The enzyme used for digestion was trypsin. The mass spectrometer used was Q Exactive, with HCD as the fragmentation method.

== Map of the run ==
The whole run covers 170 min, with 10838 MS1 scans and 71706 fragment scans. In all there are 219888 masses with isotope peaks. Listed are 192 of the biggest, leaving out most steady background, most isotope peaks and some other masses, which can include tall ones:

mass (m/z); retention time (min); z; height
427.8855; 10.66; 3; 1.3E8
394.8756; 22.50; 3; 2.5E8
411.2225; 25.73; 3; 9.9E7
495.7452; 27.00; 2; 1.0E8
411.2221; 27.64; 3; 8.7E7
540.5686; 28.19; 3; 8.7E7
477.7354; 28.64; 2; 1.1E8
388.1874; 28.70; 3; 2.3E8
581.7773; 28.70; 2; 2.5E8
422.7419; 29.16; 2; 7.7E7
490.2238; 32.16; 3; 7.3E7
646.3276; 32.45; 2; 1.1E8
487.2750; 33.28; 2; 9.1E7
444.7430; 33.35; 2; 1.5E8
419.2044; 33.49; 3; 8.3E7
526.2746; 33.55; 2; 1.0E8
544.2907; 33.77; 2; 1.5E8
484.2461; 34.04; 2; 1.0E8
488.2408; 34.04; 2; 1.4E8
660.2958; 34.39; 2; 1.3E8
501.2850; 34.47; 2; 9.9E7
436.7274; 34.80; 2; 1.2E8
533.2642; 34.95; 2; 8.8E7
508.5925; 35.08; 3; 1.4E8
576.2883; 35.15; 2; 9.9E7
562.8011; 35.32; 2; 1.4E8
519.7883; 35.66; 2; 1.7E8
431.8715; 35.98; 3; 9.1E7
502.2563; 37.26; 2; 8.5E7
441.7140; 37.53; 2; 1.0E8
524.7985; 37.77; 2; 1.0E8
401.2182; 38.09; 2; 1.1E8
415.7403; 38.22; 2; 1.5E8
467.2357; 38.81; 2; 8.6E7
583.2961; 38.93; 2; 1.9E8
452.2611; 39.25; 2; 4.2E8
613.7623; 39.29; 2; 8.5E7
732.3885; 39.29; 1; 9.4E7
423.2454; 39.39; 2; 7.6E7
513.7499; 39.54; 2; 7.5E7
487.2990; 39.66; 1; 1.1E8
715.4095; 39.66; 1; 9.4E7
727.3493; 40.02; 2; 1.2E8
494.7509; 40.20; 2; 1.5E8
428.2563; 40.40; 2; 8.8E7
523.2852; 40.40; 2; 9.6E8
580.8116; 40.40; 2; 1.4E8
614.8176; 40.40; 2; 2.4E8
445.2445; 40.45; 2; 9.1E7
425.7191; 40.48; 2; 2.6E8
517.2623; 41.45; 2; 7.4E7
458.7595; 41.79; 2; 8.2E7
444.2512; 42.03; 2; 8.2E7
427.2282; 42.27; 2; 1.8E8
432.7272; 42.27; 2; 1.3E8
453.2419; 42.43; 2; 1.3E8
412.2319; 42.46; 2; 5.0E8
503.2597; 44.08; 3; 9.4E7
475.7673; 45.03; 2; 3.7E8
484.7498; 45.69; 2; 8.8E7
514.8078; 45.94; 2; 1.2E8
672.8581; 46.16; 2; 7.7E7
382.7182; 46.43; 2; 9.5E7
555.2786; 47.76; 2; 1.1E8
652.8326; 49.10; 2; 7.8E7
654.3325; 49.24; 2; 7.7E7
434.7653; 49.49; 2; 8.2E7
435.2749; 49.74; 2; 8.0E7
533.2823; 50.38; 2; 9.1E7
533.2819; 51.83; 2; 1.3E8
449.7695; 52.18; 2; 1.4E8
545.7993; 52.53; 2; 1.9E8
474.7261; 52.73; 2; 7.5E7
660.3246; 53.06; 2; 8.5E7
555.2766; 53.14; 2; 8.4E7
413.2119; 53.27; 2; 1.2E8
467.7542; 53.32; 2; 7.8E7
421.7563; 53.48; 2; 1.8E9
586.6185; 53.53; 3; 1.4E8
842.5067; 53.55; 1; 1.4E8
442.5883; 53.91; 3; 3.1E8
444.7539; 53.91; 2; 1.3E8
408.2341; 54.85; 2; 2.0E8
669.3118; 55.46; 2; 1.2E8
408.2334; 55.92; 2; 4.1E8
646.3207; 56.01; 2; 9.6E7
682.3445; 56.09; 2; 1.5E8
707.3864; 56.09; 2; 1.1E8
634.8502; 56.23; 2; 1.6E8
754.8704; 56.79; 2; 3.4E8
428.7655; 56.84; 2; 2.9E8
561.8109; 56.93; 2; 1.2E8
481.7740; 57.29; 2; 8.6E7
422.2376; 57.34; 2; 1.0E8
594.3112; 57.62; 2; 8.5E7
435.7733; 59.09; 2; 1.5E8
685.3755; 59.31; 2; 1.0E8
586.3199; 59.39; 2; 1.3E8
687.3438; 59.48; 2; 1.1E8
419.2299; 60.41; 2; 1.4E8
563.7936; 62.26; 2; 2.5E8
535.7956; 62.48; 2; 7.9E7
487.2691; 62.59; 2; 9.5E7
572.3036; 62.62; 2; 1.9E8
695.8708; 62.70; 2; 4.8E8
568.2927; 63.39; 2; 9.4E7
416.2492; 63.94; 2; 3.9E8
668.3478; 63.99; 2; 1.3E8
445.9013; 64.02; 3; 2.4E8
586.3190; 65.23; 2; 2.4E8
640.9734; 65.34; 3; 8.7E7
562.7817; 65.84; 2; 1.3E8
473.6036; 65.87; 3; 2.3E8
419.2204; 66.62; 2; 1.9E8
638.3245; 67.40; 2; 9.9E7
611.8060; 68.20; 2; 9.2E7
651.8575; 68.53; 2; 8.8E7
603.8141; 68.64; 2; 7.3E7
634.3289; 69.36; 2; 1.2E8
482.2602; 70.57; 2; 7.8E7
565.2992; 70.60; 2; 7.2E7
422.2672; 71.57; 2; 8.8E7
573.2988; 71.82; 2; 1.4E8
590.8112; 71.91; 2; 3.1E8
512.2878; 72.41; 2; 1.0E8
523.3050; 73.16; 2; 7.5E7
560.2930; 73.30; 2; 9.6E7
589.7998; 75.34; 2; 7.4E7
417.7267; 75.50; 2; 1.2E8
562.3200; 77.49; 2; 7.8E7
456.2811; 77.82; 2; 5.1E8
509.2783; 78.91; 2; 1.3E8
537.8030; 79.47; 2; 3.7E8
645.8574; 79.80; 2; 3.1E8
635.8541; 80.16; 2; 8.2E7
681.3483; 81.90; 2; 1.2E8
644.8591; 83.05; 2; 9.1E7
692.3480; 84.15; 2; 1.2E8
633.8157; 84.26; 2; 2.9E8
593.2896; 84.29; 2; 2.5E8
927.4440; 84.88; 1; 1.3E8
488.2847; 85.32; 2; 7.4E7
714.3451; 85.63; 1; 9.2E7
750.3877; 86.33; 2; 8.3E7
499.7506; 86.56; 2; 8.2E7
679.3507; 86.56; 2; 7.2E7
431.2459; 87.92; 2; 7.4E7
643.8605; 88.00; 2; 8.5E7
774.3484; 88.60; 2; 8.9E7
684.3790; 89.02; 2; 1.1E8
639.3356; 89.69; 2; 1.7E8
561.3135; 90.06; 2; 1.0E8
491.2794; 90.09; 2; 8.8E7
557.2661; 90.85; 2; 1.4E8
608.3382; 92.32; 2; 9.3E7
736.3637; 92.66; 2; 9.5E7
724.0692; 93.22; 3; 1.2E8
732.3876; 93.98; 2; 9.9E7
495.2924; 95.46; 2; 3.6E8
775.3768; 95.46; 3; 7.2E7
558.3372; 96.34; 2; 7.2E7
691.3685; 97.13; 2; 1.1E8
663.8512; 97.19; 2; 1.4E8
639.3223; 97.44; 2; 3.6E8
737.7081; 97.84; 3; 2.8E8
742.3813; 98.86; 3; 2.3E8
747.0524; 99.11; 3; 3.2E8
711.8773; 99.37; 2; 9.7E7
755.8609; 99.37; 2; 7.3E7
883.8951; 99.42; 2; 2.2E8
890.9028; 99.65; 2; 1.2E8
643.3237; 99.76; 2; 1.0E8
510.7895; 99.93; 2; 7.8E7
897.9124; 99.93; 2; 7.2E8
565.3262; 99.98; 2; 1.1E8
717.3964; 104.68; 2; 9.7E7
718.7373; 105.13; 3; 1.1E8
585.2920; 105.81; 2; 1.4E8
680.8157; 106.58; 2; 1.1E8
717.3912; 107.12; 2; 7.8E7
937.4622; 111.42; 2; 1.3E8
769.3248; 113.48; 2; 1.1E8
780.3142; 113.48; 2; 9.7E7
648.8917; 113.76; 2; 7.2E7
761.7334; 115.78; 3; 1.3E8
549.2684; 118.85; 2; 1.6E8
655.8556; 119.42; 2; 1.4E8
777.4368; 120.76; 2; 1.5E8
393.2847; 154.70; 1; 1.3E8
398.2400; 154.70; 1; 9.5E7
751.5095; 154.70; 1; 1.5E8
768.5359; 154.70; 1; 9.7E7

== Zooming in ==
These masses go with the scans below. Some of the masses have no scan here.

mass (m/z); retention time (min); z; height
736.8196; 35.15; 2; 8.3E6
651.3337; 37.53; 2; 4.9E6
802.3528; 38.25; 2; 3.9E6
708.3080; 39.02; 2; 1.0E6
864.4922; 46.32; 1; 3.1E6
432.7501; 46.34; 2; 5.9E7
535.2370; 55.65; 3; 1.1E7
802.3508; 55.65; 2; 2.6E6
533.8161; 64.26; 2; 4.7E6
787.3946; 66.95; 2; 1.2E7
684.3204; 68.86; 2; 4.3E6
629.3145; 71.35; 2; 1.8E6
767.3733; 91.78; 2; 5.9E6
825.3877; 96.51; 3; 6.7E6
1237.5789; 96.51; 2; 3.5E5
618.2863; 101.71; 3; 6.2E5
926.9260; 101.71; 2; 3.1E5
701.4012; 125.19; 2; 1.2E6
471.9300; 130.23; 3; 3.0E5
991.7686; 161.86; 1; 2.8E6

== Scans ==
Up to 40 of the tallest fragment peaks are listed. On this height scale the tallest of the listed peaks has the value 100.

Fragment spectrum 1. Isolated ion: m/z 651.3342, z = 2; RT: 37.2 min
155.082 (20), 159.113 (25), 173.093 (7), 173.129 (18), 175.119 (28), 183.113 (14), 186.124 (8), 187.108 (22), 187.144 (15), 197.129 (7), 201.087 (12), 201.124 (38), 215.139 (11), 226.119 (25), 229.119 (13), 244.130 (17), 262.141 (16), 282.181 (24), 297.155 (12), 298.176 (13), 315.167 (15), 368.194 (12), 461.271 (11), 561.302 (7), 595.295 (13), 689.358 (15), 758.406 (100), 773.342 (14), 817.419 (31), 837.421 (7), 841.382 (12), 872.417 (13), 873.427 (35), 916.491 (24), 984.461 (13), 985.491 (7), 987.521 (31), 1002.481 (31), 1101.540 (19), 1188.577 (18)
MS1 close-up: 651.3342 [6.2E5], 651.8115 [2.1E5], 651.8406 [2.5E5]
Explained peaks: no ion series assigned
Ranked matches: unassigned

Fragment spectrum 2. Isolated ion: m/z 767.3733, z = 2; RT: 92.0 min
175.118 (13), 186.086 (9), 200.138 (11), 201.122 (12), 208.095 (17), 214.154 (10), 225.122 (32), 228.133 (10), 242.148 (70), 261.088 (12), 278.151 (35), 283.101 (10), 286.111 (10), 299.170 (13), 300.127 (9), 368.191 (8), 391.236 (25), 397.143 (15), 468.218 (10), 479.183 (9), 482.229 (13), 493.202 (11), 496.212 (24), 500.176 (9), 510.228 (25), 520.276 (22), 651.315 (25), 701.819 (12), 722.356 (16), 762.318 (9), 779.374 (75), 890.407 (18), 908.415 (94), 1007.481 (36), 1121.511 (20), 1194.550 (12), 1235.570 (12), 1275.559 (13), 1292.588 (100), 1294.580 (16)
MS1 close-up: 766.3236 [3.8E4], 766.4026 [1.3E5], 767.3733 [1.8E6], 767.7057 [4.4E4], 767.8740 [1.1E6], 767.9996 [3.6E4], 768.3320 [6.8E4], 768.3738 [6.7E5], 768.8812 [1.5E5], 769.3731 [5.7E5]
Explained peaks: QG internal = 186.086; a(2) = 214.154; b(2)-NH3 = 225.122; b(2) = 242.148; ME internal = 261.088; y(2) = 278.151; GNN internal = 286.111; b(3) = 299.170; QGN internal = 300.127; y(3) = 391.236; b(5)-NH3 = 510.228; y(4) = 520.276; y(5) = 651.315; y(13)-H2O^2 = 701.819; y(6) = 722.356; y(7) = 779.374; y(8)-H2O = 890.407; y(8) = 908.415; y(9) = 1007.481; y(11) = 1235.570; y(12)-NH3 = 1275.559; y(12) = 1292.588
Ranked matches:
  LQGNNVEGAMELMK (0.99)

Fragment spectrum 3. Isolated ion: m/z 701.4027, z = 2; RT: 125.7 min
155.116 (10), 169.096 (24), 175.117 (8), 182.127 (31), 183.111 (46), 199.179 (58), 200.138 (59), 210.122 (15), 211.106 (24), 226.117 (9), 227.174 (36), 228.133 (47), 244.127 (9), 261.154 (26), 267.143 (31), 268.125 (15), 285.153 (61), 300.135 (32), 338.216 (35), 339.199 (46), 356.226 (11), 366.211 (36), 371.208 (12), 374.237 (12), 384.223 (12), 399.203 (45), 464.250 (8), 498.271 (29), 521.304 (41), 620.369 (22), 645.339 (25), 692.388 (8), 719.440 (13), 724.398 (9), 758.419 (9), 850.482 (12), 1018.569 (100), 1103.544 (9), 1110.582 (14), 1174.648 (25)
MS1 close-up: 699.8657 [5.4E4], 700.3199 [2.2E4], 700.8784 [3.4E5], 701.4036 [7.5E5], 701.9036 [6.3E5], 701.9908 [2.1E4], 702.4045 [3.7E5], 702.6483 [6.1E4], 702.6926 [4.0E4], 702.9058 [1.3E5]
Explained peaks: PA internal = 169.096; a(2) = 200.138; b(2)-H2O = 210.122; b(2)-NH3 = 211.106; b(2) = 228.133; y(2)-NH3 = 244.127; y(2) = 261.154; b(3)-H2O = 267.143; b(3)-NH3 = 268.125; b(3) = 285.153; PAM internal = 300.135; y(3)-H2O = 356.226; b(4)-H2O = 366.211; y(3) = 374.237; b(4) = 384.223; VPAM internal = 399.203; b(5)-NH3 = 464.250; PAMVV internal = 498.271; y(4) = 521.304; y(5) = 620.369; PAMVVF internal = 645.339; precursor-H2O^2 = 692.388; y(6) = 719.440; y(7) = 850.482; y(9) = 1018.569; y(11) = 1174.648
Ranked matches:
  QVGVPAMVVFLNK (0.99)

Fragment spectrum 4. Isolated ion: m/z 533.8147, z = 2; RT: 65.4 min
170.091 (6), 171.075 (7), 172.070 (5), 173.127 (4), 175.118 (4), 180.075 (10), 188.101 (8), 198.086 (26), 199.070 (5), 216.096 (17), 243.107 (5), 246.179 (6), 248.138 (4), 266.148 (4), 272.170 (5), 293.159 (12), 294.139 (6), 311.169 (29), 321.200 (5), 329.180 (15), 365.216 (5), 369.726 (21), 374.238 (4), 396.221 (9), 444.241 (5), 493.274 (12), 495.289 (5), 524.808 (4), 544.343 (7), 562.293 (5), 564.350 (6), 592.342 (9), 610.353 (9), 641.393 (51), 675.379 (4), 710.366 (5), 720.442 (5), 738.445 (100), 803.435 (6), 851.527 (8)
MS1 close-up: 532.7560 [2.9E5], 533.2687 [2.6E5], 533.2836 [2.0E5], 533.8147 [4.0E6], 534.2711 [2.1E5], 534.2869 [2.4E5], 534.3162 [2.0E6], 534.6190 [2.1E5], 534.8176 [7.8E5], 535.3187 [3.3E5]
Explained peaks: a(2) = 188.101; b(2)-H2O = 198.086; b(2)-NH3 = 199.070; b(2) = 216.096; y(2) = 246.179; b(3)-H2O = 311.169; y(6)^2 = 321.200; b(3) = 329.180; LPPG internal = 365.216; y(7)^2 = 369.726; y(3) = 374.238; PGLQ internal = 396.221; PPGLQ internal = 493.274; PGLQV internal = 495.289; precursor-H2O^2 = 524.808; y(5) = 544.343; b(6)-H2O = 562.293; PPGLQV internal = 592.342; y(6) = 641.393; b(7)-H2O = 675.379; y(7) = 738.445; b(8)-H2O = 803.435; y(8) = 851.527
Ranked matches:
  QSLPPGLQVK (0.95)

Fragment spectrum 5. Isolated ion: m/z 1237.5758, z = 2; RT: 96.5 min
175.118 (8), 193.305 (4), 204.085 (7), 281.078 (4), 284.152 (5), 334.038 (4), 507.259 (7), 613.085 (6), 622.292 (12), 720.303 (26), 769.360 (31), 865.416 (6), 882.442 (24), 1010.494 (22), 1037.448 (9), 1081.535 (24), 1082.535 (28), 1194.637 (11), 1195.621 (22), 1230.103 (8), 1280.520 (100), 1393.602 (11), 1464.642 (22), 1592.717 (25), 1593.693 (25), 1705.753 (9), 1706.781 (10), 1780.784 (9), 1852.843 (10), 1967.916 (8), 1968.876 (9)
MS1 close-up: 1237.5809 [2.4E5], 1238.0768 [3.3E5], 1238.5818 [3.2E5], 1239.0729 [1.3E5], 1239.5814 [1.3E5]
Explained peaks: y(1) = 175.118; b(5) = 507.259; b(6) = 622.292; y(6) = 720.303; b(7) = 769.360; b(8)-NH3 = 865.416; b(8) = 882.442; b(9) = 1010.494; b(10) = 1081.535; b(10) iso1 = 1082.535; b(11) = 1194.637; y(11) = 1280.520; y(12) = 1393.602; y(13) = 1464.642; y(14) = 1592.717; y(15) = 1705.753; y(16) = 1852.843; y(17) = 1967.916
Ranked matches:
  LANAHDFIQALPQGYDAQC(cam)GER (0.90)

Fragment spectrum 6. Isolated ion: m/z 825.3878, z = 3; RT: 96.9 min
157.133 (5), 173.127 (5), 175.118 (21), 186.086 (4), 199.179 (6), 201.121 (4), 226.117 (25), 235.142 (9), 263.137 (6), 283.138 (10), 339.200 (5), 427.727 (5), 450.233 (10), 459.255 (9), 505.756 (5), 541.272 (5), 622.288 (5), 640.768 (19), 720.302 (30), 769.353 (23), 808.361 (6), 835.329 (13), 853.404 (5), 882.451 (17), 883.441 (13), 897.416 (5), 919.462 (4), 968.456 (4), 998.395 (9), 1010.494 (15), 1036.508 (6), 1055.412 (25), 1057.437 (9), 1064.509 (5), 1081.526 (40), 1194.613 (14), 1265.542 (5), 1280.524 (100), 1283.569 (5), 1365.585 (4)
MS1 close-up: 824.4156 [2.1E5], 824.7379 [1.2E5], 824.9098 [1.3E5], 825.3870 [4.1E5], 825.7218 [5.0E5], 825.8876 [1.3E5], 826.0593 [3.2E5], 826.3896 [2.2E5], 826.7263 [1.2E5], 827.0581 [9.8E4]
The same neutral mass as scan 5, at another charge and at about the same time. Shared peaks include that scan's b(7), b(8), b(9), b(10), b(11), y(1), y(6) and y(11).
Explained peaks: a(2) = 157.133; y(1) = 175.118; AN internal = 186.086; PQ internal = 226.117; PQG internal = 283.138; LPQ internal = 339.200; b(9)^2 = 505.756; b(10)^2 = 541.272; b(6) = 622.288; y(11)^2 = 640.768; y(6) = 720.302; b(7) = 769.353; y(7) = 835.329; y(15)^2 = 853.404; b(8) = 882.451; b(18)-H2O^2 = 968.456; y(8) = 998.395; b(9) = 1010.494; y(9) = 1055.412; b(10)-NH3 = 1064.509; b(10) = 1081.526; b(11) = 1194.613; y(11) = 1280.524
Ranked matches:
  LANAHDFIQALPQGYDAQC(cam)GER (0.99)

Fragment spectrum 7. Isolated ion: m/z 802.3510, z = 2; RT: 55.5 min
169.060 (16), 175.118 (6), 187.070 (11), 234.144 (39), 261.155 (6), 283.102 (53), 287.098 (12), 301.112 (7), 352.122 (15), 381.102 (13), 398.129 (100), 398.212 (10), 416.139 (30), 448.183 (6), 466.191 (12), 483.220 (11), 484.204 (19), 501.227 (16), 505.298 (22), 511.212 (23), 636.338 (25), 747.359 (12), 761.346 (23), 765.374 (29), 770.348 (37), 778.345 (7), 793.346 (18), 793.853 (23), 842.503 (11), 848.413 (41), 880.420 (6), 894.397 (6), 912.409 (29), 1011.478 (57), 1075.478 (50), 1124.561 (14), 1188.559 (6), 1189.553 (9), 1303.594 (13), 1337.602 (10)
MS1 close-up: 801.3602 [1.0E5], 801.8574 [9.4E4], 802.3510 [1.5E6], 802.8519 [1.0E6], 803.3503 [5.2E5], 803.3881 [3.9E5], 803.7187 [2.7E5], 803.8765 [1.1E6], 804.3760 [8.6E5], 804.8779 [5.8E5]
Explained peaks: b(2)-H2O = 169.060; b(2) = 187.070; y(2) = 234.144; b(3)-H2O = 283.102; GND internal = 287.098; b(3) = 301.112; b(4)-H2O = 398.129; b(4) = 416.139; y(4) = 505.298; b(5)-H2O = 511.212; y(5) = 636.338; y(6)-H2O = 747.359; y(6) = 765.374; precursor-CH4SO^2 = 770.348; precursor-H2O^2 = 793.346; precursor-H2O^2 iso1 = 793.853; y(7)-CH4SO = 848.413; y(7)-H2O = 894.397; y(7) = 912.409; y(8)-CH4SO = 1011.478; y(8) = 1075.478; y(9)-CH4SO = 1124.561; y(9) = 1188.559; y(10) = 1303.594
Ranked matches:
  EGNDLYM(ox)EMKE(me)SK (0.65)
  EGNDLYM(ox)EMK(me)ESK (0.25)
The fragments leave the site open.

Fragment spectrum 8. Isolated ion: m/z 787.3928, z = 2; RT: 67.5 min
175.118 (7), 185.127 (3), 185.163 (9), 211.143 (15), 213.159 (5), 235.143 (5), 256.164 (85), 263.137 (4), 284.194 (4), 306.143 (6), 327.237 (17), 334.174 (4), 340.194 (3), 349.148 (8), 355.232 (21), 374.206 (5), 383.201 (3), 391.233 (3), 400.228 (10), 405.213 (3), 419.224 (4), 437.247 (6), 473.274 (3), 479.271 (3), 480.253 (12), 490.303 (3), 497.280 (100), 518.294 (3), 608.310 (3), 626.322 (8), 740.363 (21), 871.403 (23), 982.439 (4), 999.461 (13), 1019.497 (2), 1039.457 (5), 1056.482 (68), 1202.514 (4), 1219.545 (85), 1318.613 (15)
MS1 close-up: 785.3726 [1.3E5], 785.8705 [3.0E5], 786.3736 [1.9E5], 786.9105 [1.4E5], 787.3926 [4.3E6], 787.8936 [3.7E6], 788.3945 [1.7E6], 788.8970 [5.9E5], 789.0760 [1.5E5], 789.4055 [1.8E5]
Explained peaks: y(1) = 175.118; AL internal = 185.127; LV-CO internal = 185.163; LV internal = 213.159; VY-CO internal = 235.143; b(3) = 256.164; VY internal = 263.137; ALV internal = 284.194; a(4) = 327.237; YGQ internal = 349.148; b(4) = 355.232; y(4)-NH3 = 383.201; y(4) = 400.228; y(5)-NH3 = 480.253; y(5) = 497.280; b(5) = 518.294; y(6)-H2O = 608.310; y(6) = 626.322; y(7) = 740.363; y(8) = 871.403; y(9)-NH3 = 982.439; y(9) = 999.461; y(10)-NH3 = 1039.457; y(10) = 1056.482; y(11)-NH3 = 1202.514; y(11) = 1219.545; y(12) = 1318.613
Ranked matches:
  AALVYGQMNEPPGAR (0.99)

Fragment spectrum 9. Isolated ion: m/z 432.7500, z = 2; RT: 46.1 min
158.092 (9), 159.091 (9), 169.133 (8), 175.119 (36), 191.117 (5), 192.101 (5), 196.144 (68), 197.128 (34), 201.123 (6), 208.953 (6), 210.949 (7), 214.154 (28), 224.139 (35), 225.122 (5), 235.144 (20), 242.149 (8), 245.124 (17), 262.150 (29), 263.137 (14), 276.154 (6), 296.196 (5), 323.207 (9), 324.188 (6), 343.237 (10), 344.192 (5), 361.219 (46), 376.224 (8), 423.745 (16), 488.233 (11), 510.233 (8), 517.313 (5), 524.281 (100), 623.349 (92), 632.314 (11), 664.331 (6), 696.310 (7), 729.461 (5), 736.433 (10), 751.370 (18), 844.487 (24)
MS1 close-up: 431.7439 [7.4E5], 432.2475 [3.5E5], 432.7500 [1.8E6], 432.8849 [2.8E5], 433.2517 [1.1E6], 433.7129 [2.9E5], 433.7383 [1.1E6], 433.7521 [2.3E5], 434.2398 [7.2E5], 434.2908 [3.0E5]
Explained peaks: y(1)-NH3 = 158.092; y(1) = 175.119; a(2) = 214.154; b(2)-H2O = 224.139; b(2)-NH3 = 225.122; VY-CO internal = 235.144; b(2) = 242.149; y(2)-NH3 = 245.124; y(2) = 262.150; VY internal = 263.137; b(3)-H2O = 323.207; b(3)-NH3 = 324.188; y(3)-NH3 = 344.192; y(3) = 361.219; LVY internal = 376.224; precursor-H2O^2 = 423.745; y(4) = 524.281; y(5) = 623.349; y(6) = 736.433
Ranked matches:
  QLVYVSR (0.99)

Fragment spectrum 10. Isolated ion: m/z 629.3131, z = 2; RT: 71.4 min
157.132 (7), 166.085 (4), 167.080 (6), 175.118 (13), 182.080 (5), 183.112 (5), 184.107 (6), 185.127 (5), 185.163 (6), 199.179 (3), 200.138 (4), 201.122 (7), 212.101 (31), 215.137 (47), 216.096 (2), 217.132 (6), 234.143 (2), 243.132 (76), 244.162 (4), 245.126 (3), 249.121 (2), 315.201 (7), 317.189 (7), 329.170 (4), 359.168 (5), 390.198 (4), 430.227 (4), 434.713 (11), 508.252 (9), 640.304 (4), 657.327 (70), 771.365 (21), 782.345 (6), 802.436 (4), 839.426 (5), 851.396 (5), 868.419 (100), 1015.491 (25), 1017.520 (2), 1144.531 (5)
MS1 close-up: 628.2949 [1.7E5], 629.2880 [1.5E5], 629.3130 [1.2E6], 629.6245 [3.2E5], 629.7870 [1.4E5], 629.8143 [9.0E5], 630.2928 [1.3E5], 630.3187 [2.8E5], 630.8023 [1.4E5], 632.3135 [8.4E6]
Explained peaks: y(1) = 175.118; PN-CO internal = 184.107; PN internal = 212.101; a(2) = 215.137; FP-CO internal = 217.132; b(2) = 243.132; FP internal = 245.126; y(6)^2 = 329.170; FPN internal = 359.168; b(3) = 390.198; y(8)^2 = 434.713; y(9)^2 = 508.252; y(6)-NH3 = 640.304; y(6) = 657.327; y(7) = 771.365; y(8)-NH3 = 851.396; y(8) = 868.419; y(9) = 1015.491; y(10) = 1144.531
Ranked matches:
  IEFPNPNE(me)GAR (0.50)

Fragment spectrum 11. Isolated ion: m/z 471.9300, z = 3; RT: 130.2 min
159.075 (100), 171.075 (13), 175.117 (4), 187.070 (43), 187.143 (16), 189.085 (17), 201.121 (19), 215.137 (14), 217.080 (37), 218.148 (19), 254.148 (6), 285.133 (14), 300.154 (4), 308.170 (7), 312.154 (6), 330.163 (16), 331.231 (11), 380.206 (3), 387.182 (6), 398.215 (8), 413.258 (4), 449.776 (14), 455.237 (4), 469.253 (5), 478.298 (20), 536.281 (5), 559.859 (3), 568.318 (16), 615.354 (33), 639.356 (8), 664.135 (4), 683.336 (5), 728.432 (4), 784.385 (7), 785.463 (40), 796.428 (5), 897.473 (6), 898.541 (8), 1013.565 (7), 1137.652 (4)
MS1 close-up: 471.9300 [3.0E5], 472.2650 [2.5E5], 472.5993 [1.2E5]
Explained peaks: a(2) = 159.075; b(2) = 187.070; IT-CO internal = 187.143; TD-CO internal = 189.085; y(2)-NH3 = 201.121; IT internal = 215.137; TD internal = 217.080; y(2) = 218.148; HF internal = 285.133; b(3) = 300.154; GLH internal = 308.170; ITD-H2O internal = 312.154; ITD internal = 330.163; y(3) = 331.231; TDLG internal = 387.182; LHF internal = 398.215; y(8)^2 = 449.776; GLHF internal = 455.237; HFLA internal = 469.253; y(4) = 478.298; y(5) = 615.354; y(6) = 728.432; y(7) = 785.463; y(8) = 898.541; y(9) = 1013.565
Ranked matches:
  DAITDLGLHFLAK (0.99)

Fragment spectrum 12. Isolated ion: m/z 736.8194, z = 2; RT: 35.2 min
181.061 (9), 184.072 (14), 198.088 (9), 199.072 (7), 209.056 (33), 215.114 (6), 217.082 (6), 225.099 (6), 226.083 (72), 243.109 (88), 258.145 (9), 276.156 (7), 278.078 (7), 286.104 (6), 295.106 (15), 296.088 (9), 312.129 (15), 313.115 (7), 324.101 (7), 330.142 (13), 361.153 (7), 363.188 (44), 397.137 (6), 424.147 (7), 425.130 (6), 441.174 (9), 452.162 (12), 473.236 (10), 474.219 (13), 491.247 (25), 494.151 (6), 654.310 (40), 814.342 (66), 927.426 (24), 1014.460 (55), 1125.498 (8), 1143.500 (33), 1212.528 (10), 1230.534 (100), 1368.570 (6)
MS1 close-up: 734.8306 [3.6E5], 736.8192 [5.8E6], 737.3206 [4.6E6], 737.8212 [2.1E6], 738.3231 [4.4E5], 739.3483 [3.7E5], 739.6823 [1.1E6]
Explained peaks: SE-H2O internal = 199.072; a(2) = 215.114; SE internal = 217.082; b(2)-H2O = 225.099; b(2)-NH3 = 226.083; b(2) = 243.109; y(2)-H2O = 258.145; y(2) = 276.156; b(3)-H2O = 312.129; b(3)-NH3 = 313.115; C(cam)Y internal = 324.101; b(3) = 330.142; SLC(cam) internal = 361.153; y(3) = 363.188; b(4)-H2O = 441.174; C(cam)YQ internal = 452.162; y(4)-H2O = 473.236; y(4)-NH3 = 474.219; y(4) = 491.247; y(5) = 654.310; y(6) = 814.342; y(7) = 927.426; y(8) = 1014.460; y(9)-H2O = 1125.498; y(9) = 1143.500; y(10)-H2O = 1212.528; y(10) = 1230.534
Ranked matches:
  NQSESLC(cam)YQSEK (0.99)

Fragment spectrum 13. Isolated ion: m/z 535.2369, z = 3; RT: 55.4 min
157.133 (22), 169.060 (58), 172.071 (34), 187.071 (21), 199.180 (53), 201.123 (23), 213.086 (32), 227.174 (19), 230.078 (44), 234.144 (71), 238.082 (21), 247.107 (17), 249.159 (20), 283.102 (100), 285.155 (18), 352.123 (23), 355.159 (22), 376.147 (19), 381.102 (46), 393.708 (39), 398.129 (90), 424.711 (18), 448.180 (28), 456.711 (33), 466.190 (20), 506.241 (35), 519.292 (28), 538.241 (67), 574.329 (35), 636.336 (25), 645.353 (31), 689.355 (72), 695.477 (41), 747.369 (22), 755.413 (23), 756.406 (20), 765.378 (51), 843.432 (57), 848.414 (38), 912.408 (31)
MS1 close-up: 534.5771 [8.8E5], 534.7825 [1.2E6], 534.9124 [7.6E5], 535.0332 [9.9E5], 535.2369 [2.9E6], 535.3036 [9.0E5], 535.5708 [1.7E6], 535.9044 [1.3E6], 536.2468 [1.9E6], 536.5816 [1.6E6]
Explained peaks: b(2)-H2O = 169.060; b(2) = 187.071; y(2) = 234.144; b(3)-H2O = 283.102; b(4)-H2O = 398.129; y(7)-CH4SO^2 = 424.711; y(7)^2 = 456.711; y(8)-CH4SO^2 = 506.241; y(8)^2 = 538.241; y(5) = 636.336; y(6)-H2O = 747.369; y(6) = 765.378; y(7)-CH4SO = 848.414; y(7) = 912.408
Ranked matches:
  EGNDLYM(ox)EMKE(me)SK (0.60)
  EGNDLYM(ox)EMK(me)ESK (0.25)
The fragments leave the site open.

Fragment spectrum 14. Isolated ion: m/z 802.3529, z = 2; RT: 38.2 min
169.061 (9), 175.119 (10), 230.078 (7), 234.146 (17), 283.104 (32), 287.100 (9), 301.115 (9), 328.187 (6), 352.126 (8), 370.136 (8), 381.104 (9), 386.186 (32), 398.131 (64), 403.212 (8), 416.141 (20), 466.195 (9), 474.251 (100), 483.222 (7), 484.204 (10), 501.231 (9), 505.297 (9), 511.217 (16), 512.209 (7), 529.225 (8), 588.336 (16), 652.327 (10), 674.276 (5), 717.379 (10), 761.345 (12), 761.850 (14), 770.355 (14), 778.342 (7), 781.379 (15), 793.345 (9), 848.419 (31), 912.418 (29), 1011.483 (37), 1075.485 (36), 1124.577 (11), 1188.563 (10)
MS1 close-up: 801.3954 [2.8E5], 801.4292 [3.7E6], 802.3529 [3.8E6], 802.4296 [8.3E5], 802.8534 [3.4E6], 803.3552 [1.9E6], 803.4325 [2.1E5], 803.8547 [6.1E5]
Explained peaks: b(2)-H2O = 169.061; ND internal = 230.078; y(2) = 234.146; b(3)-H2O = 283.104; GND internal = 287.100; b(3) = 301.115; b(4)-H2O = 398.131; b(4) = 416.141; a(5) = 501.231; y(4) = 505.297; b(5)-H2O = 511.217; b(5) = 529.225; y(5)-CH4SO = 588.336; y(5) = 652.327; b(6)-H2O = 674.276; y(6)-CH4SO = 717.379; precursor-CH4SO^2 = 770.355; y(6) = 781.379; precursor-H2O^2 = 793.345; y(7)-CH4SO = 848.419; y(7) = 912.418; y(8)-CH4SO = 1011.483; y(8) = 1075.485; y(9) = 1188.563
Ranked matches:
  EGNDLYMEM(ox)KE(me)SK (0.65)
  EGNDLYMEM(ox)K(me)ESK (0.25)
The fragments leave the site open.

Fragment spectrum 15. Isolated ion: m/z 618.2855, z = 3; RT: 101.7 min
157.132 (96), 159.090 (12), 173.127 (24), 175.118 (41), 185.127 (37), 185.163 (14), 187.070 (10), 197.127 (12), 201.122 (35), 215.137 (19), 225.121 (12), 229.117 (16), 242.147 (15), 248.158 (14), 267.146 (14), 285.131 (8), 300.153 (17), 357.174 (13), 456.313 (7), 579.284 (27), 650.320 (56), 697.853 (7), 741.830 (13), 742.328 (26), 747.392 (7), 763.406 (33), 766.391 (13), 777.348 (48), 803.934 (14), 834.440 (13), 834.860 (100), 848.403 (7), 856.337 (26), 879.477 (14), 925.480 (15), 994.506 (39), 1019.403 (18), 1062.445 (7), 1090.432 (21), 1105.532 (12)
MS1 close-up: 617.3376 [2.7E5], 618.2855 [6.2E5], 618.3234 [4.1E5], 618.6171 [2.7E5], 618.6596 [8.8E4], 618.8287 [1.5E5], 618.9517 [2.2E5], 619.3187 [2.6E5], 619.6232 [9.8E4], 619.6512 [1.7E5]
Explained peaks: a(2) = 157.132; y(1) = 175.118; b(2) = 185.127; DA internal = 187.070; ID-CO internal = 201.122; ID internal = 229.117; b(3) = 300.153; IDAG internal = 357.174; y(4) = 579.284; y(5) = 650.320; y(12)^2 = 741.830; y(6) = 763.406; y(13)^2 = 777.348; y(7) = 834.440; y(14)^2 = 834.860; b(8) = 856.337; b(9) = 1019.403; a(10) = 1062.445; b(10) = 1090.432
Ranked matches:
  AIDAGEYNYAIAFQER + a sodium ion in place of a proton (+21.982 Da) (site open) (0.90)

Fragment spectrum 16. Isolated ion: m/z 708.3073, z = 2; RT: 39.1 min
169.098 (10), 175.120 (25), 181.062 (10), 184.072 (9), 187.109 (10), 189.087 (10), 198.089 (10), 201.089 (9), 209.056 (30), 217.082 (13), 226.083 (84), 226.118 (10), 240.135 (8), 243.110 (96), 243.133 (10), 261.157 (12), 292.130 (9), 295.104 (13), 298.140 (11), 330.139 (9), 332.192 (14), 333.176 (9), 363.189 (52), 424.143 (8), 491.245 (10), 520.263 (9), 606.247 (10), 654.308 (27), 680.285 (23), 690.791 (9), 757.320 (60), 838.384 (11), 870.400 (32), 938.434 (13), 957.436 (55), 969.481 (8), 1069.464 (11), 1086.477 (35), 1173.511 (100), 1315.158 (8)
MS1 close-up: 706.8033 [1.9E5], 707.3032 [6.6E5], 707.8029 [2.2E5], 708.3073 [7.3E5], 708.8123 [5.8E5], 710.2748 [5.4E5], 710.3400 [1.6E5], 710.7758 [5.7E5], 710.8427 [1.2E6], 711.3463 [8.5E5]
Relative to scan 12, the neutral mass is about 57.02 Da lighter. Shared peaks include scan 12's b(2), b(3), y(3), y(4) and y(5). Moved by the same mass: that scan's y(6) to 757.320, y(7) to 870.400, y(8) to 957.436, y(9) to 1086.477, y(10) to 1173.511.
Explained peaks: SE-CO internal = 189.087; SE internal = 217.082; b(2)-NH3 = 226.083; b(2) = 243.110; YQ internal = 292.130; b(3) = 330.139; y(3) = 363.189; y(4) = 491.245; y(5) = 654.308; y(6) = 757.320; y(7) = 870.400; y(8) = 957.436; y(9) = 1086.477; y(10) = 1173.511
Ranked matches:
  NQSESLCYQSEK (0.99)

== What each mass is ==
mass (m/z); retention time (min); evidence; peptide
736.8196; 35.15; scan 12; NQSESLC(cam)YQSEK
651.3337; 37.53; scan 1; not assigned
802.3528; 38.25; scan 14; EGNDLYMEM(ox)KE(me)SK (site uncertain)
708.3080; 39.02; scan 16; NQSESLCYQSEK
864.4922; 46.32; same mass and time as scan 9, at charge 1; QLVYVSR
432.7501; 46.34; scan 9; QLVYVSR
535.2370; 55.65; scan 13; EGNDLYM(ox)EMKE(me)SK (site uncertain)
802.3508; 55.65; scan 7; EGNDLYM(ox)EMKE(me)SK (site uncertain)
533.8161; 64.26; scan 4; QSLPPGLQVK
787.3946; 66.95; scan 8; AALVYGQMNEPPGAR
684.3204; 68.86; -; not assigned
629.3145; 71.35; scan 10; IEFPNPNE(me)GAR (uncertain)
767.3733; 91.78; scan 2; LQGNNVEGAMELMK
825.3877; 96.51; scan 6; LANAHDFIQALPQGYDAQC(cam)GER
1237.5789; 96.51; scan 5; LANAHDFIQALPQGYDAQC(cam)GER
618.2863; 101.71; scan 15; AIDAGEYNYAIAFQER, carrying a sodium ion in place of a proton (+21.982 Da) at an undetermined site
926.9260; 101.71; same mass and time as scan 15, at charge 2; AIDAGEYNYAIAFQER and a sodium ion in place of a proton (+21.982 Da), position not fixed by the fragments
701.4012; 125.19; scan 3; QVGVPAMVVFLNK
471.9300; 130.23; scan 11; DAITDLGLHFLAK
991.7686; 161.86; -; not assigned